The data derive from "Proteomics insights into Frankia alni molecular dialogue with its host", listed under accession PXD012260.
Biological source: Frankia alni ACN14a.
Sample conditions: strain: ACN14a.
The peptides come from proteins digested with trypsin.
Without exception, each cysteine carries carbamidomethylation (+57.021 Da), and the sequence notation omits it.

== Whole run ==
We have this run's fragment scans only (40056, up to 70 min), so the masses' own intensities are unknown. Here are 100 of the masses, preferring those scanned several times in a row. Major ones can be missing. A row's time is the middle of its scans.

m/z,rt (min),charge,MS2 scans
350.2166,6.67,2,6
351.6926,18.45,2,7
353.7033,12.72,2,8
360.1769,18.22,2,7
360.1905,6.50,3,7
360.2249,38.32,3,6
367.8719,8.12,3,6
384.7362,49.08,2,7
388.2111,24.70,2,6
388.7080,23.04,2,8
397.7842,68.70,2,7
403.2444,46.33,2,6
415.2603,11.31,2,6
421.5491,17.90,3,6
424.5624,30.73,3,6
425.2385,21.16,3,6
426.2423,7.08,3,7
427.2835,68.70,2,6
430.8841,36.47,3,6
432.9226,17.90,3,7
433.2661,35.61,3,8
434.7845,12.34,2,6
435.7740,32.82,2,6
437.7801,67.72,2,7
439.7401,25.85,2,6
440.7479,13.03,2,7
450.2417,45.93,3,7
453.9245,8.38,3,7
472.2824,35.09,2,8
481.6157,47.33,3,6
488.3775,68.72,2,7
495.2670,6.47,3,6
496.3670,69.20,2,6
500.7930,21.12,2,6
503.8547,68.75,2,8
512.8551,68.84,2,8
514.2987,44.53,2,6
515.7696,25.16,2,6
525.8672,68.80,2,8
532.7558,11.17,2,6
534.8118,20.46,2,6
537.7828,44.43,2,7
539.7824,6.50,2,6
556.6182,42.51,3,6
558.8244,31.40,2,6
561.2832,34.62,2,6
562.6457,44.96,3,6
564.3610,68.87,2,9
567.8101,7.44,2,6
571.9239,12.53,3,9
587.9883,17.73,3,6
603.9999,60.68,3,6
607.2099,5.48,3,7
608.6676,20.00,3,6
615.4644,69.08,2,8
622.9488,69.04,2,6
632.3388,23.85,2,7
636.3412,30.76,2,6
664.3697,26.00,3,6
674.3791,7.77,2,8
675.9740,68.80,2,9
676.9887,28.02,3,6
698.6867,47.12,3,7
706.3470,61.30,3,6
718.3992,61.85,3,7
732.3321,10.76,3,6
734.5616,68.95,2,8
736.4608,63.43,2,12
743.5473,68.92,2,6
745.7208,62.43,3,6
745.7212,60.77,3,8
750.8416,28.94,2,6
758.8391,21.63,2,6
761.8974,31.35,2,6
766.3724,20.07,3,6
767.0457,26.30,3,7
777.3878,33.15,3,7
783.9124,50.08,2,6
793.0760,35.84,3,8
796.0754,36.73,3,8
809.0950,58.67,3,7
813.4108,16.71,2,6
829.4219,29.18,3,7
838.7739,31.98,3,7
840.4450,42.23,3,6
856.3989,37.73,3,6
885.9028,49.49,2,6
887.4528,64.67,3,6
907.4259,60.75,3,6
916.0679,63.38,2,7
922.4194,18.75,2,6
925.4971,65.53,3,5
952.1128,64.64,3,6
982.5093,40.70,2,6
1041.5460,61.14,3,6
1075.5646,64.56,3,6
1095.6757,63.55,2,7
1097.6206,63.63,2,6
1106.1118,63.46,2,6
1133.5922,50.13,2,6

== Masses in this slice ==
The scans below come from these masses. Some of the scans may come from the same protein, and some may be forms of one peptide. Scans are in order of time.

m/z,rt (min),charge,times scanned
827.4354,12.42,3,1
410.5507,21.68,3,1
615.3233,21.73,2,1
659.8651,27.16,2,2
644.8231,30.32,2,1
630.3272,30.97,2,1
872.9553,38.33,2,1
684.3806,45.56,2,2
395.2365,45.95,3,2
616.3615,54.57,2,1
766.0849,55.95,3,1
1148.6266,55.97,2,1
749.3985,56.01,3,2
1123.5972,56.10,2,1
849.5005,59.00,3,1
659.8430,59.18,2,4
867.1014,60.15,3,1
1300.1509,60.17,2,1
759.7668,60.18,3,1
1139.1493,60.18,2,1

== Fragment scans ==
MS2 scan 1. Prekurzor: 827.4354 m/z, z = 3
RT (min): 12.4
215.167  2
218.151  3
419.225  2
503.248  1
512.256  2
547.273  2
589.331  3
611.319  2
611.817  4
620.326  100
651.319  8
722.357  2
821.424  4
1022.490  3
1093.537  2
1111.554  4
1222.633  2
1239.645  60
Identified fragments: nothing assigned
Sequences that fit: unassigned

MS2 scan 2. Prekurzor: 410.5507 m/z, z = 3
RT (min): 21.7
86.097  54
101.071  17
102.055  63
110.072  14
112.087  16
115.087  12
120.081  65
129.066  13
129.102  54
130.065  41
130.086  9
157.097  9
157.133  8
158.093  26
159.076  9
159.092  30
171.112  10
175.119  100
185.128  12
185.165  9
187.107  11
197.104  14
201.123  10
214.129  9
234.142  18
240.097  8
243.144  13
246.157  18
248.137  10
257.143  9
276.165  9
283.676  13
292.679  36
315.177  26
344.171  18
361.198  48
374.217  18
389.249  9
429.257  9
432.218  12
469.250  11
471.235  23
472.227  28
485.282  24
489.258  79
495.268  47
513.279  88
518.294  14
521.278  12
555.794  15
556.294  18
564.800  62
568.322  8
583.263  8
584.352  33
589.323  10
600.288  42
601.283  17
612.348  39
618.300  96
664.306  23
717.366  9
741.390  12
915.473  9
Identified fragments:
- y1+ +R, 175.119
- y2+ +W, 361.198
- y3+ +Q, 489.258
- y4+ +E, 618.300
- y5+ +V, 717.366
- y7+ +PT, 915.473
- y9++ +GR, 564.800
- b2+ +TG, 159.076
- b3+ +R, 315.177
- b3++, 158.093
- b5+ +PT, 513.279
- b5++, 257.143
- b6+ +V, 612.348
- b7+ +E, 741.390
- y2-NH3+, 344.171
- y3-NH3+, 472.227
- y4-H2O+, 600.288
- y9-H2O++, 555.794
- b5-H2O+, 495.268
- b5-H2O++, 248.137
- a5+, 485.282
- a6+, 584.352
- int. TV, 201.123
- int. GR, 214.129
- Q immonium, 101.071
- E immonium, 102.055
- R-NH3 immonium, 112.087
- W immonium, 159.092
- y9-H2O++ isotope, 556.294
Sequences that fit: {"TGRPTVEQWR": 0.99}

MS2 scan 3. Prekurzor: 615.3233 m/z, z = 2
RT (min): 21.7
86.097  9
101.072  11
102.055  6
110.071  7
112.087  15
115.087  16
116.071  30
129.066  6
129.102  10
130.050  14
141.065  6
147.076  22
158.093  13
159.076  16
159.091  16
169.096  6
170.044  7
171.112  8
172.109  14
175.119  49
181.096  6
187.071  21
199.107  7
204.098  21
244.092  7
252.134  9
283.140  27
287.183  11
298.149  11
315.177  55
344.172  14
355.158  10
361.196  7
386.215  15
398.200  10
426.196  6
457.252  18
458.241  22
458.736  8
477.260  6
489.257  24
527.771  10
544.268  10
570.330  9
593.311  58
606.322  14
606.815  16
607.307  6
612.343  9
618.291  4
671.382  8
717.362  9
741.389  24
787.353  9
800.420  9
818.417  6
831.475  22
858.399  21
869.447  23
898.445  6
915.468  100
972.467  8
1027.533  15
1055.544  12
The same neutral mass as scan 2, in a different charge state and at about the same time. Shared peaks include that scan's b6+, b7+, y1+, y2+, y3+, y4+, y5+ and y7+.
Identified fragments:
- y1+ +R, 175.119
- y2+ +W, 361.196
- y3+ +Q, 489.257
- y4+ +E, 618.291
- y5+ +V, 717.362
- y6+ +T, 818.417
- y7+ +P, 915.468
- y7++, 458.241
- b2+ +TG, 159.076
- b3+ +R, 315.177
- b6+ +PTV, 612.343
- b7+ +E, 741.389
- b8+ +Q, 869.447
- b9+ +W, 1055.544
- y1-NH3+, 158.093
- y2-NH3+, 344.172
- y6-H2O+, 800.420
- y7-NH3+, 898.445
- y8-NH3++, 527.771
- b2-H2O+, 141.065
- b3-NH3+, 298.149
- a3+, 287.183
- a9+, 1027.533
- parent-H2O++, 606.322
- parent-NH3++, 606.815
- int. PT-CO, 171.112
- int. PT-H2O, 181.096
- int. PT, 199.107
- Q immonium, 101.072
- E immonium, 102.055
- R-NH3 immonium, 112.087
- W immonium, 159.091
Sequences that fit: {"TGRPTVEQWR": 0.99}

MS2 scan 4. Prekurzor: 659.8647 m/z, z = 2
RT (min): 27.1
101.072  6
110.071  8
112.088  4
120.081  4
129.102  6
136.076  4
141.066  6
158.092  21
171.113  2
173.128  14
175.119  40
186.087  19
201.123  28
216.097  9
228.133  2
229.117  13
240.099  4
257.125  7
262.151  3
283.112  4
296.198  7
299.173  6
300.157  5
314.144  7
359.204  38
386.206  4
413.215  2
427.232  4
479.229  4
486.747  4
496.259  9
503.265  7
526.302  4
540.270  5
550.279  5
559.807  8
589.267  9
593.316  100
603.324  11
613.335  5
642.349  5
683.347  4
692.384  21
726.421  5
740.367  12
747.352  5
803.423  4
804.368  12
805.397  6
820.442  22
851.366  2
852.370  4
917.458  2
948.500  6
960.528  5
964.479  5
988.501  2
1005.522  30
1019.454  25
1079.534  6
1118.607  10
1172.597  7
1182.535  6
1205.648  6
Identified fragments:
- y1+ +R, 175.119
- y2+ +S, 262.151
- y3+ +P, 359.204
- y4+ +H, 496.259
- y5+ +P, 593.316
- y6+ +V, 692.384
- y7+ +Q, 820.442
- y8+ +Q, 948.500
- y9+ +G, 1005.522
- y9++, 503.265
- y10+ +L, 1118.607
- y10++, 559.807
- y11+ +S, 1205.648
- y11++, 603.324
- b2+ +IS, 201.123
- b7+, 726.421
- b9+ +PH, 960.528
- y1-NH3+, 158.092
- y7-NH3+, 803.423
- y9-NH3+, 988.501
- b3-H2O+, 296.198
- a2+, 173.128
- int. LG, 171.113
- int. GQ, 186.087
- int. QV, 228.133
- int. QQ, 257.125
- int. LGQ, 299.173
- int. GQQ, 314.144
- int. SLGQ, 386.206
- int. GQQV, 413.215
- int. LGQQ, 427.232
- Q immonium, 101.072
- H immonium, 110.071
- R-NH3 immonium, 112.088
Sequences that fit: {"ISLGQQVPHPSR": 0.99}

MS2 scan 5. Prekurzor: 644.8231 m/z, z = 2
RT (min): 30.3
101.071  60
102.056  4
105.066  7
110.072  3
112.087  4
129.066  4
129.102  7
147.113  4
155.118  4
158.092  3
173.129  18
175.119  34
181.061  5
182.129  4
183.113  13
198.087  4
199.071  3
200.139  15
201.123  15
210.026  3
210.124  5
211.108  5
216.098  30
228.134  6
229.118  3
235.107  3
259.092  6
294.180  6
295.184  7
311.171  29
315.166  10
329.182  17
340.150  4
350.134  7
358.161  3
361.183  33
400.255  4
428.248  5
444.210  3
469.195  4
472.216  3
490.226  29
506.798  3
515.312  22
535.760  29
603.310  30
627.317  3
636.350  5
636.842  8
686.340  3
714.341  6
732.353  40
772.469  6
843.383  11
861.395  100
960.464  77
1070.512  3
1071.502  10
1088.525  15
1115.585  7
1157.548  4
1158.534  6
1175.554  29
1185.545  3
Identified fragments:
- y1+ +R, 175.119
- y3+ +GE, 361.183
- y4+ +E, 490.226
- y5+ +I, 603.310
- y6+ +E, 732.353
- y7+ +E, 861.395
- y8+ +V, 960.464
- y9+ +Q, 1088.525
- y10+ +S, 1175.554
- b2+ +IS, 201.123
- b3+ +Q, 329.182
- b4+ +V, 428.248
- b6+ +EE, 686.340
- y1-NH3+, 158.092
- y4-H2O+, 472.216
- y6-H2O+, 714.341
- y7-H2O+, 843.383
- y9-H2O+, 1070.512
- y9-NH3+, 1071.502
- y9-H2O++, 535.760
- y10-H2O+, 1157.548
- y10-NH3+, 1158.534
- b2-H2O+, 183.113
- b3-H2O+, 311.171
- a2+, 173.129
- a4+, 400.255
- int. SQ-H2O, 198.087
- int. QV-CO, 200.139
- int. VE-H2O, 211.108
- int. SQ, 216.098
- int. QV, 228.134
- int. VE, 229.118
- int. EE, 259.092
- int. SQV, 315.166
- int. VEE-H2O, 340.150
- int. VEE, 358.161
- int. SQVE, 444.210
- Q immonium, 101.071
- E immonium, 102.056
- R-NH3 immonium, 112.087
Sequences that fit: {"ISQVEEIEGER": 0.99}

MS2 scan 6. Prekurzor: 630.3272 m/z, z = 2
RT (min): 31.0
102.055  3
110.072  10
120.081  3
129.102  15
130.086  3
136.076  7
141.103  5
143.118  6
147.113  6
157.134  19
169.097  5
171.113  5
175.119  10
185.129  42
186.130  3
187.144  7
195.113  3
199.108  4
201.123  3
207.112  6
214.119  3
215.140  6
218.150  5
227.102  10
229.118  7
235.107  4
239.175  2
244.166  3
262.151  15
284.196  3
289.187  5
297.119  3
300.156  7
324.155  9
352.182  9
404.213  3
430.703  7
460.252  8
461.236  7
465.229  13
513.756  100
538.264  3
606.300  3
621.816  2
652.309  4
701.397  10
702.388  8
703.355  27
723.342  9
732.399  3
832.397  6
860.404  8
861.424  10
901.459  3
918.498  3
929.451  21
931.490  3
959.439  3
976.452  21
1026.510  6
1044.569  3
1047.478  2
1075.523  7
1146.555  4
Identified fragments:
- y1+ +K, 147.113
- y2+ +A, 218.150
- y3+ +A, 289.187
- y5+ +GN, 460.252
- y8+ +AGI, 701.397
- y9+ +C, 861.424
- y10+ +N[+0.9840], 976.452
- y11+ +V, 1075.523
- y11++, 538.264
- y12+ +A, 1146.555
- b2+ +IA, 185.129
- b3+ +V, 284.196
- y1-H2O+, 129.102
- y1-NH3+, 130.086
- y2-NH3+, 201.123
- a2+, 157.134
- parent-NH3++, 621.816
- b2+ isotope, 186.130
Sequences that fit: {"IAVN[+0.9840]CAGIGNAAK": 0.90, "IAVNCAGIGN[+0.9840]AAK": 0.10}

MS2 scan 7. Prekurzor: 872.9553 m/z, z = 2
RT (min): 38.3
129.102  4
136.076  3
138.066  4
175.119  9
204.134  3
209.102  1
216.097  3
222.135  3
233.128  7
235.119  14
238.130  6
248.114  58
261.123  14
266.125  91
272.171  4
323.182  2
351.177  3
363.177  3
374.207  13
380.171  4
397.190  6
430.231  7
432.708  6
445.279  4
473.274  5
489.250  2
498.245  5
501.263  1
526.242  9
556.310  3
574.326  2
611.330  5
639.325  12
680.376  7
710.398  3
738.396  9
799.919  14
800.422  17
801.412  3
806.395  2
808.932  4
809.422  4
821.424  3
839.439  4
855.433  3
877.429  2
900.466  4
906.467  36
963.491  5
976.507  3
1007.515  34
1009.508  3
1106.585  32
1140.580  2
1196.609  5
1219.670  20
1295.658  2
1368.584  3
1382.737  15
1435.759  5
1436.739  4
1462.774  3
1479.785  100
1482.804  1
Identified fragments:
- y1+ +R, 175.119
- y6+, 680.376
- y7+ +E, 809.422
- y8+ +P, 906.467
- y9+ +T, 1007.515
- y10+ +V, 1106.585
- y11+ +L, 1219.670
- y12+ +Y, 1382.737
- y13+ +P, 1479.785
- y14++ +H, 808.932
- b3+ +GAH, 266.125
- b4+ +P, 363.177
- b5+ +Y, 526.242
- b6+ +L, 639.325
- b7+ +V, 738.396
- b8+ +T, 839.439
- y14-H2O++, 799.919
- b3-H2O+, 248.114
- b8-H2O+, 821.424
- a3+, 238.130
- a5+, 498.245
- a6+, 611.330
- a7+, 710.398
- int. AH, 209.102
- int. PY-CO, 233.128
- int. HP, 235.119
- int. PY, 261.123
- int. PYL, 374.207
- int. PYLV, 473.274
- int. PYLVT, 574.326
- Y immonium, 136.076
- y14-H2O++ isotope, 800.422
Sequences that fit: {"GAHPYLVTPEYTVAAR": 0.99}

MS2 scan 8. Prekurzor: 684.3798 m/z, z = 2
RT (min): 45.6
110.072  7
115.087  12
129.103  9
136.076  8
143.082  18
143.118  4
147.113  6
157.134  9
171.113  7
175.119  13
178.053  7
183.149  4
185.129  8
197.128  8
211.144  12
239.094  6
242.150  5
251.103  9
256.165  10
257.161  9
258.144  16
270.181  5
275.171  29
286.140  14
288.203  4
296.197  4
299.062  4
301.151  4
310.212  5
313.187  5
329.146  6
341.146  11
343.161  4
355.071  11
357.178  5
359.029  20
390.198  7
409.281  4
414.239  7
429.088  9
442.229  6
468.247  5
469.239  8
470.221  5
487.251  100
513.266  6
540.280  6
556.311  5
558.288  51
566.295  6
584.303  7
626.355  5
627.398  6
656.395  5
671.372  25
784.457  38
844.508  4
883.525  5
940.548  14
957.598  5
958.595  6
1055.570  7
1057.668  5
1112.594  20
Identified fragments:
- y1+ +K, 147.113
- y2+ +Q, 275.171
- y3+ +D, 390.198
- y4+ +P, 487.251
- y5+ +A, 558.288
- y6+ +L, 671.372
- y7+ +L, 784.457
- y8+ +V, 883.525
- y9+ +G, 940.548
- y10+ +D, 1055.570
- y11+ +G, 1112.594
- b2+ +AA, 143.082
- b3+ +L, 256.165
- b4+ +G, 313.187
- b7+ +DGV, 584.303
- y1-H2O+, 129.103
- y2-H2O+, 257.161
- y2-NH3+, 258.144
- y4-H2O+, 469.239
- y4-NH3+, 470.221
- y5-H2O+, 540.280
- b7-H2O+, 566.295
- a2+, 115.087
- a7+, 556.311
- int. LG-CO, 143.118
- int. AL-CO, 157.134
- int. LG, 171.113
- int. AL, 185.129
- int. ALG, 242.150
- int. GVL, 270.181
- int. LGD, 286.140
- int. GDGV, 329.146
- int. PDQ, 341.146
- int. LGDG, 343.161
- int. ALGD, 357.178
Sequences that fit: {"AALGDGVLLAPDQK": 0.99}

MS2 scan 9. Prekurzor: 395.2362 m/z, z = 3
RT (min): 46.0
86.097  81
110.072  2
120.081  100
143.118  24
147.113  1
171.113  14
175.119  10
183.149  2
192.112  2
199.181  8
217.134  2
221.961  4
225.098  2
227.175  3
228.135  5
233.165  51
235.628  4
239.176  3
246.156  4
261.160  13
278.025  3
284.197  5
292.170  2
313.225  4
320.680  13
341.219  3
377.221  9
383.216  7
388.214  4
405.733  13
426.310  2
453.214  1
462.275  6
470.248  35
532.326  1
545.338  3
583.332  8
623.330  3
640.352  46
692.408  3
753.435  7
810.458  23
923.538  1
Identified fragments:
- y1+ +R, 175.119
- y2+ +A, 246.156
- y3+ +H, 383.216
- y3++, 192.112
- y4+ +S, 470.248
- y4++, 235.628
- y5+ +I, 583.332
- y5++, 292.170
- y6+ +G, 640.352
- y6++, 320.680
- y7+ +L, 753.435
- y7++, 377.221
- y8+ +G, 810.458
- y8++, 405.733
- y9+ +L, 923.538
- y9++, 462.275
- b2+ +FL, 261.160
- y6-NH3+, 623.330
- a2+, 233.165
- int. LG-CO, 143.118
- int. LG, 171.113
- int. LL-CO, 199.181
- int. SH, 225.098
- int. LL, 227.175
- int. GLG, 228.135
- int. LLG, 284.197
- int. LGLG, 341.219
- L/I immonium, 86.097
- H immonium, 110.072
- F immonium, 120.081
Sequences that fit: {"FLLGLGISHAR": 0.99}

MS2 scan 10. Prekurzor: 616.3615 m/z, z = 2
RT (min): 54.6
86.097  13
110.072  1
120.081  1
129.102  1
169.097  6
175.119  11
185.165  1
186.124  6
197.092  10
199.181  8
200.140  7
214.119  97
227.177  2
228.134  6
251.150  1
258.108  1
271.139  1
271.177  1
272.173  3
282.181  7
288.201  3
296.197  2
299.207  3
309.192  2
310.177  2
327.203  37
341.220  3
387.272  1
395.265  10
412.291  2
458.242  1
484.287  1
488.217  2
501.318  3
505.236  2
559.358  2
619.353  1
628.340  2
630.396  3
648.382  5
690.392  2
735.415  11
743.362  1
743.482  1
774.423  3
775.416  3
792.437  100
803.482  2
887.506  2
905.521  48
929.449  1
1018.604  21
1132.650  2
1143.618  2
Identified fragments:
- y1+ +R, 175.119
- y2+ +I, 288.201
- y3+ +V, 387.272
- y4+ +N, 501.318
- y5+ +F, 648.382
- y6+ +S, 735.415
- y7+ +G, 792.437
- y8+ +I, 905.521
- y9+ +L, 1018.604
- y10+ +N, 1132.650
- b2+ +VN, 214.119
- b3+ +L, 327.203
- y2-NH3+, 271.177
- y4-NH3+, 484.287
- y7-H2O+, 774.423
- y7-NH3+, 775.416
- y8-H2O+, 887.506
- b2-NH3+, 197.092
- b3-H2O+, 309.192
- b3-NH3+, 310.177
- a2+, 186.124
- a3+, 299.207
- int. LI-CO, 199.181
- int. NL-CO, 200.140
- int. LI, 227.177
- int. NL, 228.134
- int. NLI, 341.220
- L/I immonium, 86.097
- F immonium, 120.081
Sequences that fit: {"VNLIGSFNVIR": 0.99}

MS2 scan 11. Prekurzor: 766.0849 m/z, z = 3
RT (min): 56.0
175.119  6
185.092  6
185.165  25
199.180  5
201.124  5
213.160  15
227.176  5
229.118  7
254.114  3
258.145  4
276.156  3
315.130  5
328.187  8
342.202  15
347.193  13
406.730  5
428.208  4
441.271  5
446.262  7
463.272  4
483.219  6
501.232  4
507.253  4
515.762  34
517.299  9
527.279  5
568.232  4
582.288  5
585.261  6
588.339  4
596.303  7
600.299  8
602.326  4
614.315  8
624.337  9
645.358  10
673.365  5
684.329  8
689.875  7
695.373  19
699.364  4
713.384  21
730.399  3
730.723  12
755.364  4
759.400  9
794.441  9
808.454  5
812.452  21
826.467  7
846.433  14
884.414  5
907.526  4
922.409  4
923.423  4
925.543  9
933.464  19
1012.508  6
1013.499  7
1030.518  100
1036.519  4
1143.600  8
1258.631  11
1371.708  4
Identified fragments:
- y2+ +EK, 276.156
- y3+ +A, 347.193
- y4+ +V, 446.262
- y5+ +A, 517.299
- y6+ +A, 588.339
- y7+ +G, 645.358
- y8+ +N, 759.400
- y9+ +S, 846.433
- y10+ +S, 933.464
- y11+ +P, 1030.518
- y11++, 515.762
- y12+ +L, 1143.600
- y13+ +D, 1258.631
- y14+ +L, 1371.708
- b2+ +LV, 213.160
- b3+ +D, 328.187
- b6+ +AGA, 527.279
- b7+ +S, 614.315
- b8+ +V, 713.384
- b9+ +V, 812.452
- b10+ +L, 925.543
- y2-H2O+, 258.145
- y11-H2O+, 1012.508
- y11-NH3+, 1013.499
- y11-NH3++, 507.253
- b7-H2O+, 596.303
- b8-H2O+, 695.373
- b9-H2O+, 794.441
- b10-H2O+, 907.526
- a2+, 185.165
- int. PS, 185.092
- int. LL-CO, 199.180
- int. LD-CO, 201.124
- int. LL, 227.176
- int. LD, 229.118
- int. DAGA, 315.130
- int. LLD, 342.202
- int. VLLD, 441.271
Sequences that fit: {"LVDAGASVVLLDLPSSNGAAVAEK": 0.99}

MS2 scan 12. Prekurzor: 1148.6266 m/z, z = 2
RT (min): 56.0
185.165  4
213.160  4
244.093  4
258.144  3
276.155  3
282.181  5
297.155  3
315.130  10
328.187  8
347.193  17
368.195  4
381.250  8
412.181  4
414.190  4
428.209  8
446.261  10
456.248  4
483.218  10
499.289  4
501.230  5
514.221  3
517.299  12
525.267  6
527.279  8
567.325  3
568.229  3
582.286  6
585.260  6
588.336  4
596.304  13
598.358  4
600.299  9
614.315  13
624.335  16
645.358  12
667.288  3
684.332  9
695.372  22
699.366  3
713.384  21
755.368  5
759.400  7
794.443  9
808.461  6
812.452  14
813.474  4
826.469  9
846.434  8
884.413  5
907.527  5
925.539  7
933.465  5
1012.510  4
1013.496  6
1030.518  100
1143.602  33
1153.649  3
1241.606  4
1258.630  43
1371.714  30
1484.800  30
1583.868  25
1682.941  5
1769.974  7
Same neutral mass as scan 11, at another charge and at about the same time. Shared peaks include scan 11's y7+, y8+, y9+, y10+, y11+, y12+, y13+ and y14+.
Identified fragments:
- y2+ +EK, 276.155
- y3+ +A, 347.193
- y4+ +V, 446.261
- y5+ +A, 517.299
- y6+ +A, 588.336
- y7+ +G, 645.358
- y8+ +N, 759.400
- y9+ +S, 846.434
- y10+ +S, 933.465
- y11+ +P, 1030.518
- y12+ +L, 1143.602
- y13+ +D, 1258.630
- y14+ +L, 1371.714
- y15+ +L, 1484.800
- y16+ +V, 1583.868
- y17+ +V, 1682.941
- y18+ +S, 1769.974
- b2+ +LV, 213.160
- b3+ +D, 328.187
- b5+ +AG, 456.248
- b6+ +A, 527.279
- b7+ +S, 614.315
- b8+ +V, 713.384
- b9+ +V, 812.452
- b10+ +L, 925.539
- b12+ +LD, 1153.649
- y2-H2O+, 258.144
- y5-H2O+, 499.289
- y11-H2O+, 1012.510
- y11-NH3+, 1013.496
- y13-NH3+, 1241.606
- b7-H2O+, 596.304
- b8-H2O+, 695.372
- b9-H2O+, 794.443
- b10-H2O+, 907.527
- a2+, 185.165
- int. DAG, 244.093
- int. DAGA, 315.130
Sequences that fit: {"LVDAGASVVLLDLPSSNGAAVAEK": 0.99}

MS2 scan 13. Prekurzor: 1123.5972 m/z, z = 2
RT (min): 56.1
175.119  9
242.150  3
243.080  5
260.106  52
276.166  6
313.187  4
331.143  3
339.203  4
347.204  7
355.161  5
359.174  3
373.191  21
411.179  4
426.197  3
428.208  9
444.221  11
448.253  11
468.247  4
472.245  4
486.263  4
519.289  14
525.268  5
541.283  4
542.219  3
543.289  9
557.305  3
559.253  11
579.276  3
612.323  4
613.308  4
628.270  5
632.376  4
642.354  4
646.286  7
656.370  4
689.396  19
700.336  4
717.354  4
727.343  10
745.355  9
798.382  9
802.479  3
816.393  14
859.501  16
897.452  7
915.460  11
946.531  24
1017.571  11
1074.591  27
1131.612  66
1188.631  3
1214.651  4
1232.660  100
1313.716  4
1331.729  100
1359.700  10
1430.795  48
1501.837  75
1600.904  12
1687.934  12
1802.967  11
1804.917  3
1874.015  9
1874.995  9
Identified fragments:
- y1+ +R, 175.119
- y2+ +T, 276.166
- y3+ +A, 347.204
- y4+ +T, 448.253
- y5+ +A, 519.289
- y6+ +L, 632.376
- y7+ +G, 689.396
- y8+ +L, 802.479
- y9+ +G, 859.501
- y10+ +S, 946.531
- y11+ +A, 1017.571
- y12+ +G, 1074.591
- y13+ +G, 1131.612
- y14+ +T, 1232.660
- y15+ +V, 1331.729
- y16+ +V, 1430.795
- y17+ +A, 1501.837
- y18+ +V, 1600.904
- y19+ +S, 1687.934
- y20+ +D, 1802.967
- y21+ +A, 1874.015
- b2+ +MQ, 260.106
- b3+ +I, 373.191
- b5+ +AD, 559.253
- b6+ +S, 646.286
- b7+ +V, 745.355
- b8+ +A, 816.393
- b9+ +V, 915.460
- y13-H2O++, 557.305
- y14-H2O+, 1214.651
- y15-H2O+, 1313.716
- b2-NH3+, 243.080
- b7-H2O+, 727.343
- b8-H2O+, 798.382
- b9-H2O+, 897.452
- int. QI, 242.150
- int. QIA, 313.187
Sequences that fit: {"MQIADSVAVVTGGASGLGLATATR": 0.99}

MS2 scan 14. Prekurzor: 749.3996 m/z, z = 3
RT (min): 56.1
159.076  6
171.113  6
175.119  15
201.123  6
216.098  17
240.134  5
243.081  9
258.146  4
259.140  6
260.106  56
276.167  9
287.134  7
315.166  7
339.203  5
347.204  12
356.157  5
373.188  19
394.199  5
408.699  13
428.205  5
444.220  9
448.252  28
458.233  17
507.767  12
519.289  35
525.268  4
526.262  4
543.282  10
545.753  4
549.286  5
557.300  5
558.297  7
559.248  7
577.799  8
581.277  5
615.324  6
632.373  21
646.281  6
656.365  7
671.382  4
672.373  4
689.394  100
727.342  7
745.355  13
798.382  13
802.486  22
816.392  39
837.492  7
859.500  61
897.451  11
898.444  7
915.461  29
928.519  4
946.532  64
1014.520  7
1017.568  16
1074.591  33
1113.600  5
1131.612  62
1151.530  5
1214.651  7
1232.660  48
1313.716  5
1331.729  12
The same neutral mass as scan 13, at another charge and at about the same time. Recurring here: scan 13's y8+, y9+, y10+, y11+, y12+, y13+, y14+ and y15+.
Identified fragments:
- y1+ +R, 175.119
- y2+ +T, 276.167
- y3+ +A, 347.204
- y4+ +T, 448.252
- y5+ +A, 519.289
- y6+ +L, 632.373
- y7+ +G, 689.394
- y8+ +L, 802.486
- y9+ +G, 859.500
- y10+ +S, 946.532
- y11+ +A, 1017.568
- y12+ +G, 1074.591
- y13+ +G, 1131.612
- y14+ +T, 1232.660
- y15+ +V, 1331.729
- b2+ +MQ, 260.106
- b3+ +I, 373.188
- b6+ +ADS, 646.281
- b7+ +V, 745.355
- b8+ +A, 816.392
- b9+ +V, 915.461
- b10+ +V, 1014.520
- y2-NH3+, 259.140
- y7-H2O+, 671.382
- y7-NH3+, 672.373
- y10-H2O+, 928.519
- y13-H2O+, 1113.600
- y13-H2O++, 557.300
- y14-H2O+, 1214.651
- y15-H2O+, 1313.716
- b2-NH3+, 243.081
- b7-H2O+, 727.342
- b8-H2O+, 798.382
- b9-H2O+, 897.451
- int. TG, 159.076
- int. VA, 171.113
- int. VT, 201.123
- int. TGG, 216.098
- int. SVA-H2O, 240.134
- int. SVA, 258.146
- int. TGGA, 287.134
- int. VTGG, 315.166
Sequences that fit: {"MQIADSVAVVTGGASGLGLATATR": 0.99}

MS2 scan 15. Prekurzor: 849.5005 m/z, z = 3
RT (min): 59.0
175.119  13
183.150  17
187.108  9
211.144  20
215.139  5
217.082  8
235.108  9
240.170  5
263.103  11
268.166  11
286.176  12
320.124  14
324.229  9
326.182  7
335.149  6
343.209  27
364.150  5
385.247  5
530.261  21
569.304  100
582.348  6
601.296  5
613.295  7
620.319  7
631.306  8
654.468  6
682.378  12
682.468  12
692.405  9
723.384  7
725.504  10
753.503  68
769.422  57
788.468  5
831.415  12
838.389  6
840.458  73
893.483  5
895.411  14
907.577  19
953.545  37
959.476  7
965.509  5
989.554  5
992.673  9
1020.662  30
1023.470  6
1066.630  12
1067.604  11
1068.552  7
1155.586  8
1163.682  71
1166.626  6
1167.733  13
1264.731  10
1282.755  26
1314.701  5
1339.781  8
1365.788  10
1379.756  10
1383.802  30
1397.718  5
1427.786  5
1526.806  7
Identified fragments:
- y1+ +R, 175.119
- y3+ +PA, 343.209
- y5+ +PE, 569.304
- y7+ +SL, 769.422
- y8+ +A, 840.458
- y9+ +L, 953.545
- y10+ +L, 1066.630
- y11+ +P, 1163.682
- y11++, 582.348
- y12+ +T, 1264.731
- y13+ +D, 1379.756
- y14+ +F, 1526.806
- y19++, 989.554
- b6+, 682.468
- b7+ +A, 753.503
- b9+ +PG, 907.577
- b10+ +L, 1020.662
- b11+ +F, 1167.733
- b12+ +D, 1282.755
- b13+ +T, 1383.802
- b13++, 692.405
- y3-NH3+, 326.182
- b13-H2O+, 1365.788
- b15-H2O++, 788.468
- a6+, 654.468
- a7+, 725.504
- int. PL-CO, 183.150
- int. PL, 211.144
- int. TI, 215.139
- int. DT, 217.082
- int. FD-CO, 235.108
- int. FD, 263.103
- int. PGL, 268.166
- int. TIA, 286.176
- int. PLL, 324.229
- int. FDT, 364.150
- int. VTIA, 385.247
- int. PGLFD, 530.261
- int. PGLFDT, 631.306
Sequences that fit: {"IRVVTIAPGLFDTPLLASLPEPAR": 0.90}

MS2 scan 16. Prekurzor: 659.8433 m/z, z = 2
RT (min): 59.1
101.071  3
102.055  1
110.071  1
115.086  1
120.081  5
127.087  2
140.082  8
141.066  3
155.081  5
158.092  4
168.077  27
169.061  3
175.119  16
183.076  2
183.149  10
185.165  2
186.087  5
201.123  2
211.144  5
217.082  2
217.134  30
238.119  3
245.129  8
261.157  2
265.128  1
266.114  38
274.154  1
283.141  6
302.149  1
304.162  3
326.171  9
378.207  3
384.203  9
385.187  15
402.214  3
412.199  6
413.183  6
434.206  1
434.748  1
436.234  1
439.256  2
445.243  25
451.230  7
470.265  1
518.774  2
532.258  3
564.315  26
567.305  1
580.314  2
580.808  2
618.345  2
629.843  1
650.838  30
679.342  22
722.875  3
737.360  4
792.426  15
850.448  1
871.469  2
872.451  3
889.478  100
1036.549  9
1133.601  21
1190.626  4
Identified fragments:
- y1+ +R, 175.119
- y2+ +E, 304.162
- y3+ +F, 451.230
- y4+ +L, 564.315
- y5+ +D, 679.342
- y6+ +L, 792.426
- y7+ +P, 889.478
- y7++, 445.243
- y8+ +F, 1036.549
- y8++, 518.774
- y9+ +P, 1133.601
- y9++, 567.305
- y10+ +G, 1190.626
- b2+ +QG, 186.087
- b3+ +P, 283.141
- y3-NH3+, 434.206
- y7-H2O+, 871.469
- y7-NH3+, 872.451
- y7-H2O++, 436.234
- b2-H2O+, 168.077
- b2-NH3+, 169.061
- b3-H2O+, 265.128
- b3-NH3+, 266.114
- b4-H2O+, 412.199
- b4-NH3+, 413.183
- b7-H2O+, 737.360
- b8-H2O+, 850.448
- a1+, 101.071
- a2+, 158.092
- parent-H2O++, 650.838
- int. GP-CO, 127.087
- int. GP, 155.081
- int. PL-CO, 183.149
- int. PL, 211.144
- int. PF-CO, 217.134
- int. PF, 245.129
- int. GPF, 302.149
- int. PLD, 326.171
- int. PLDL, 439.256
- E immonium, 102.055
- F immonium, 120.081
Sequences that fit: {"QGPFPLDLFER": 0.99}

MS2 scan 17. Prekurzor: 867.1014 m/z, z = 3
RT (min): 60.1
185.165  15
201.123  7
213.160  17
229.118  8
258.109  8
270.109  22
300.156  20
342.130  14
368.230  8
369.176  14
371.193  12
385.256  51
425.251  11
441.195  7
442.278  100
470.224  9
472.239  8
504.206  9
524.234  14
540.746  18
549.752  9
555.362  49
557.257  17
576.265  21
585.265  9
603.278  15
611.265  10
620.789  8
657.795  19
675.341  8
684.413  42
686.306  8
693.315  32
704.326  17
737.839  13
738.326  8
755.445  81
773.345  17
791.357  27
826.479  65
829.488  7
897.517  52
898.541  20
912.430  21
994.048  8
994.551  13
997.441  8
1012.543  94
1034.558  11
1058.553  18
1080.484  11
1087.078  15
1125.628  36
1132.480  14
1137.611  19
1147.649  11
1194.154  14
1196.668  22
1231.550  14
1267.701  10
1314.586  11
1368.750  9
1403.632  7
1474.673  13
Identified fragments:
- y3+ +PLR, 385.256
- y4+ +G, 442.278
- y5+ +L, 555.362
- y7+ +AE, 755.445
- y8+ +A, 826.479
- y9+ +A, 897.517
- y10+ +D, 1012.543
- y11+ +L, 1125.628
- y12+ +A, 1196.668
- y13+ +A, 1267.701
- y14+ +T, 1368.750
- b5+, 504.206
- b6+ +V, 603.278
- b7+ +T, 704.326
- b8+ +S, 791.357
- b11+ +PED, 1132.480
- b12+ +V, 1231.550
- b14+ +TA, 1403.632
- b15+ +A, 1474.673
- y3-NH3+, 368.230
- y4-NH3+, 425.251
- b6-H2O+, 585.265
- b8-H2O+, 773.345
- b13-H2O+, 1314.586
- int. VT, 201.123
- int. LD, 229.118
- int. DAA, 258.109
- int. PGD, 270.109
- int. ALD, 300.156
- int. PED, 342.130
- int. PGDV, 369.176
- int. AALD, 371.193
- int. PEDV, 441.195
- int. PGDVT, 470.224
- int. PGDVTS, 557.257
Sequences that fit: {"FSPGDVTSPEDVTAALDAAAELGPLR": 0.99}

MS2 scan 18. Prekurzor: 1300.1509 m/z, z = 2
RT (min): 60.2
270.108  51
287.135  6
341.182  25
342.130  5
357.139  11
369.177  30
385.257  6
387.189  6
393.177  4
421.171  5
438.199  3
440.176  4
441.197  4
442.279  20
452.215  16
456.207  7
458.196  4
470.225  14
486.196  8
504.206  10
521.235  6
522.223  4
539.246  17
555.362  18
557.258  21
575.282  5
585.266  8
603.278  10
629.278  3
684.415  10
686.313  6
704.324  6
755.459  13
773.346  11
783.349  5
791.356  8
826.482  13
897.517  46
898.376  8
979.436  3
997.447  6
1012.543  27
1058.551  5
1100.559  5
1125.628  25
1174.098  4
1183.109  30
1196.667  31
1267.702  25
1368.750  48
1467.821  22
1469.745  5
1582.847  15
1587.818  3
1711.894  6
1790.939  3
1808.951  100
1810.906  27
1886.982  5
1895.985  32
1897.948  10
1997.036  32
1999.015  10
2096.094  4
Same neutral mass as scan 17, at another charge and at about the same time. Recurring here: that scan's y5+, y8+, y9+, y10+, y11+, y12+, y13+ and y14+.
Identified fragments:
- y3+ +PLR, 385.257
- y4+ +G, 442.279
- y5+ +L, 555.362
- y8+ +AAE, 826.482
- y9+ +A, 897.517
- y10+ +D, 1012.543
- y11+ +L, 1125.628
- y12+ +A, 1196.667
- y13+ +A, 1267.702
- y14+ +T, 1368.750
- y15+ +V, 1467.821
- y16+ +D, 1582.847
- y17+ +E, 1711.894
- y18+ +P, 1808.951
- y19+ +S, 1895.985
- y20+ +T, 1997.036
- y21+ +V, 2096.094
- y24++ +PGD, 1183.109
- b5+, 504.206
- b6+ +V, 603.278
- b7+ +T, 704.324
- b8+ +S, 791.356
- y18-H2O+, 1790.939
- y24-H2O++, 1174.098
- b5-H2O+, 486.196
- b6-H2O+, 585.266
- b7-H2O+, 686.313
- b8-H2O+, 773.346
- a6+, 575.282
- int. PGD, 270.108
- int. PED, 342.130
- int. SPGD, 357.139
- int. PGDV, 369.177
- int. DVTA, 387.189
- int. PEDV, 441.197
- int. PGDVT, 470.225
- int. PGDVTS, 557.258
Sequences that fit: {"FSPGDVTSPEDVTAALDAAAELGPLR": 0.99}

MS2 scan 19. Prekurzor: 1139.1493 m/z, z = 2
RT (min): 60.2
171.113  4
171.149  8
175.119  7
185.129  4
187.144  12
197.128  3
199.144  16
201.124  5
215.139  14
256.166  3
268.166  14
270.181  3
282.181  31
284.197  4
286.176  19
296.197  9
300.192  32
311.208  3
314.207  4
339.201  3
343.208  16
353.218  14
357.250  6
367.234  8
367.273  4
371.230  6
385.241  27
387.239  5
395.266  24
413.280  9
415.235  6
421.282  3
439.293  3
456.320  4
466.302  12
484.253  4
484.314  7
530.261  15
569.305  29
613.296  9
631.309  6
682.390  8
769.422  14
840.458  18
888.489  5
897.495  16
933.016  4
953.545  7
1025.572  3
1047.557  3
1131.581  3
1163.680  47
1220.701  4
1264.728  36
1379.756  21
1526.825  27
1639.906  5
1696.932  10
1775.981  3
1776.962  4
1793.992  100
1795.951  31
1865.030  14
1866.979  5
Against scan 15, the neutral mass is about 269.20 Da lighter. The peaks in common include that scan's y5+, y7+, y8+, y9+, y11+, y12+, y13+ and y14+. Moved by the same mass: scan 15's b6+ to 413.280 (b4+ here), b7+ to 484.314 (b5+ here).
Identified fragments:
- y1+ +R, 175.119
- y3+ +PA, 343.208
- y5+ +PE, 569.305
- y6+ +L, 682.390
- y7+ +S, 769.422
- y8+ +A, 840.458
- y9+ +L, 953.545
- y11+ +PL, 1163.680
- y12+ +T, 1264.728
- y13+ +D, 1379.756
- y14+ +F, 1526.825
- y15+ +L, 1639.906
- y16+ +G, 1696.932
- y17+ +P, 1793.992
- y17++, 897.495
- y18+ +A, 1865.030
- y18++, 933.016
- b2+ +VV, 199.144
- b3+ +T, 300.192
- b4+ +I, 413.280
- b5+ +A, 484.314
- y17-H2O+, 1775.981
- y17-NH3+, 1776.962
- y17-H2O++, 888.489
- b3-H2O+, 282.181
- b4-H2O+, 395.266
- b5-H2O+, 466.302
- a2+, 171.149
- a5+, 456.320
- int. GL, 171.113
- int. IA, 185.129
- int. TI-CO, 187.144
- int. TI-H2O, 197.128
- int. VT, 201.124
- int. TI, 215.139
- int. PGL, 268.166
- int. TIA, 286.176
- int. VTI-H2O, 296.197
- int. VTI, 314.207
- int. IAPG, 339.201
- int. PGLF, 415.235
- int. PGLFD, 530.261
- int. PGLFDT, 631.309
Sequences that fit: {"VVTIAPGLFDTPLLASLPEPAR": 0.99}

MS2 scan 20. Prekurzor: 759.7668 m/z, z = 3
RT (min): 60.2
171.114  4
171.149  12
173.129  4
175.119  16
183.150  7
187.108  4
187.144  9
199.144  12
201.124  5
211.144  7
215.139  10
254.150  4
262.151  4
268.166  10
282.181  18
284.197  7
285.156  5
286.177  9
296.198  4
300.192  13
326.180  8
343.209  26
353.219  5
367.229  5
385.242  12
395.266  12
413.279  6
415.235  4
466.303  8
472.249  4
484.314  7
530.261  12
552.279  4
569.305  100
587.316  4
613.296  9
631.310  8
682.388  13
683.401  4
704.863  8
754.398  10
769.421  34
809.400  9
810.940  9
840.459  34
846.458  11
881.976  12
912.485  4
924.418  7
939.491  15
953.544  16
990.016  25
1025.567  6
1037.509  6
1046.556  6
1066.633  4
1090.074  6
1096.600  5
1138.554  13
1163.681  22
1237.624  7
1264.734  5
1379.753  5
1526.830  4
Same neutral mass as scan 19, at another charge and at about the same time. Shared peaks include that scan's y6+, y7+, y8+, y9+, y11+, y12+, y13+ and y14+.
Identified fragments:
- y1+ +R, 175.119
- y3+ +PA, 343.209
- y4+ +E, 472.249
- y5+ +P, 569.305
- y5++, 285.156
- y6+ +L, 682.388
- y7+ +S, 769.421
- y8+ +A, 840.459
- y9+ +L, 953.544
- y10+ +L, 1066.633
- y11+ +P, 1163.681
- y12+ +T, 1264.734
- y13+ +D, 1379.753
- y14+ +F, 1526.830
- b2+ +VV, 199.144
- b3+ +T, 300.192
- b4+ +I, 413.279
- b5+ +A, 484.314
- y3-NH3+, 326.180
- y5-NH3+, 552.279
- b3-H2O+, 282.181
- b4-H2O+, 395.266
- b5-H2O+, 466.303
- b11-H2O+, 1096.600
- a2+, 171.149
- int. GL, 171.114
- int. VT-CO, 173.129
- int. PL-CO, 183.150
- int. TI-CO, 187.144
- int. VT, 201.124
- int. PL, 211.144
- int. TI, 215.139
- int. PGL, 268.166
- int. TIA, 286.177
- int. VTIA, 385.242
- int. PGLF, 415.235
- int. PGLFD, 530.261
- int. PGLFDT, 631.310
Sequences that fit: {"VVTIAPGLFDTPLLASLPEPAR": 0.99}

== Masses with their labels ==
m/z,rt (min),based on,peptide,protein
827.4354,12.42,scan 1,no label,-
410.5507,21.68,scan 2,TGRPTVEQWR,Luciferase-like domain-containing protein (Q0RJG0)
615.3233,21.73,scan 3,TGRPTVEQWR,Luciferase-like domain-containing protein (Q0RJG0)
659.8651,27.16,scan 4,ISLGQQVPHPSR,Oxidoreductase (Q0RGG7)
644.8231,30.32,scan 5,ISQVEEIEGER,Oxidoreductase (Q0RGG7)
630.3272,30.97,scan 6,IAVN[+0.9840]CAGIGNAAK (site uncertain),Oxidoreductase (Q0RGG7)
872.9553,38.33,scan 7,GAHPYLVTPEYTVAAR,Luciferase-like domain-containing protein (Q0RJG0)
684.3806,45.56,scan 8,AALGDGVLLAPDQK,Luciferase-like domain-containing protein (Q0RJG0)
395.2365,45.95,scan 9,FLLGLGISHAR,Luciferase-like domain-containing protein (Q0RJG0)
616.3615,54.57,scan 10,VNLIGSFNVIR,Oxidoreductase (Q0RGG7)
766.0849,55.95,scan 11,LVDAGASVVLLDLPSSNGAAVAEK,Oxidoreductase (Q0RGG7)
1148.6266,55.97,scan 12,LVDAGASVVLLDLPSSNGAAVAEK,Oxidoreductase (Q0RGG7)
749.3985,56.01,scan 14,MQIADSVAVVTGGASGLGLATATR,Oxidoreductase (Q0RGG7)
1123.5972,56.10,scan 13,MQIADSVAVVTGGASGLGLATATR,Oxidoreductase (Q0RGG7)
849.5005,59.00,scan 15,IRVVTIAPGLFDTPLLASLPEPAR,Oxidoreductase (Q0RGG7)
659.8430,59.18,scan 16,QGPFPLDLFER,Oxidoreductase (Q0RGG7)
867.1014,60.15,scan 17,FSPGDVTSPEDVTAALDAAAELGPLR,Oxidoreductase (Q0RGG7)
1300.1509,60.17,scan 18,FSPGDVTSPEDVTAALDAAAELGPLR,Oxidoreductase (Q0RGG7)
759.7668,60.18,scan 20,VVTIAPGLFDTPLLASLPEPAR,Oxidoreductase (Q0RGG7)
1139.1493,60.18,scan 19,VVTIAPGLFDTPLLASLPEPAR,Oxidoreductase (Q0RGG7)

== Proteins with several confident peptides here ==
- Scans 2, 3, 7, 8 and 9: 4 peptides of Luciferase-like domain-containing protein (FRAAL3709, Q0RJG0). These scans cover residues 83-93, 147-176 and 268-277 of its 284 residues.
- Scans 4, 5, 6, 10, 11, 12, 13, 14, 15, 16, 17, 18, 19 and 20: 10 peptides of Oxidoreductase (FRAAL4779, Q0RGG7). These scans cover residues 1-48, 55-93, 98-108, 112-122, 128-138 and 182-217 of its 253 residues.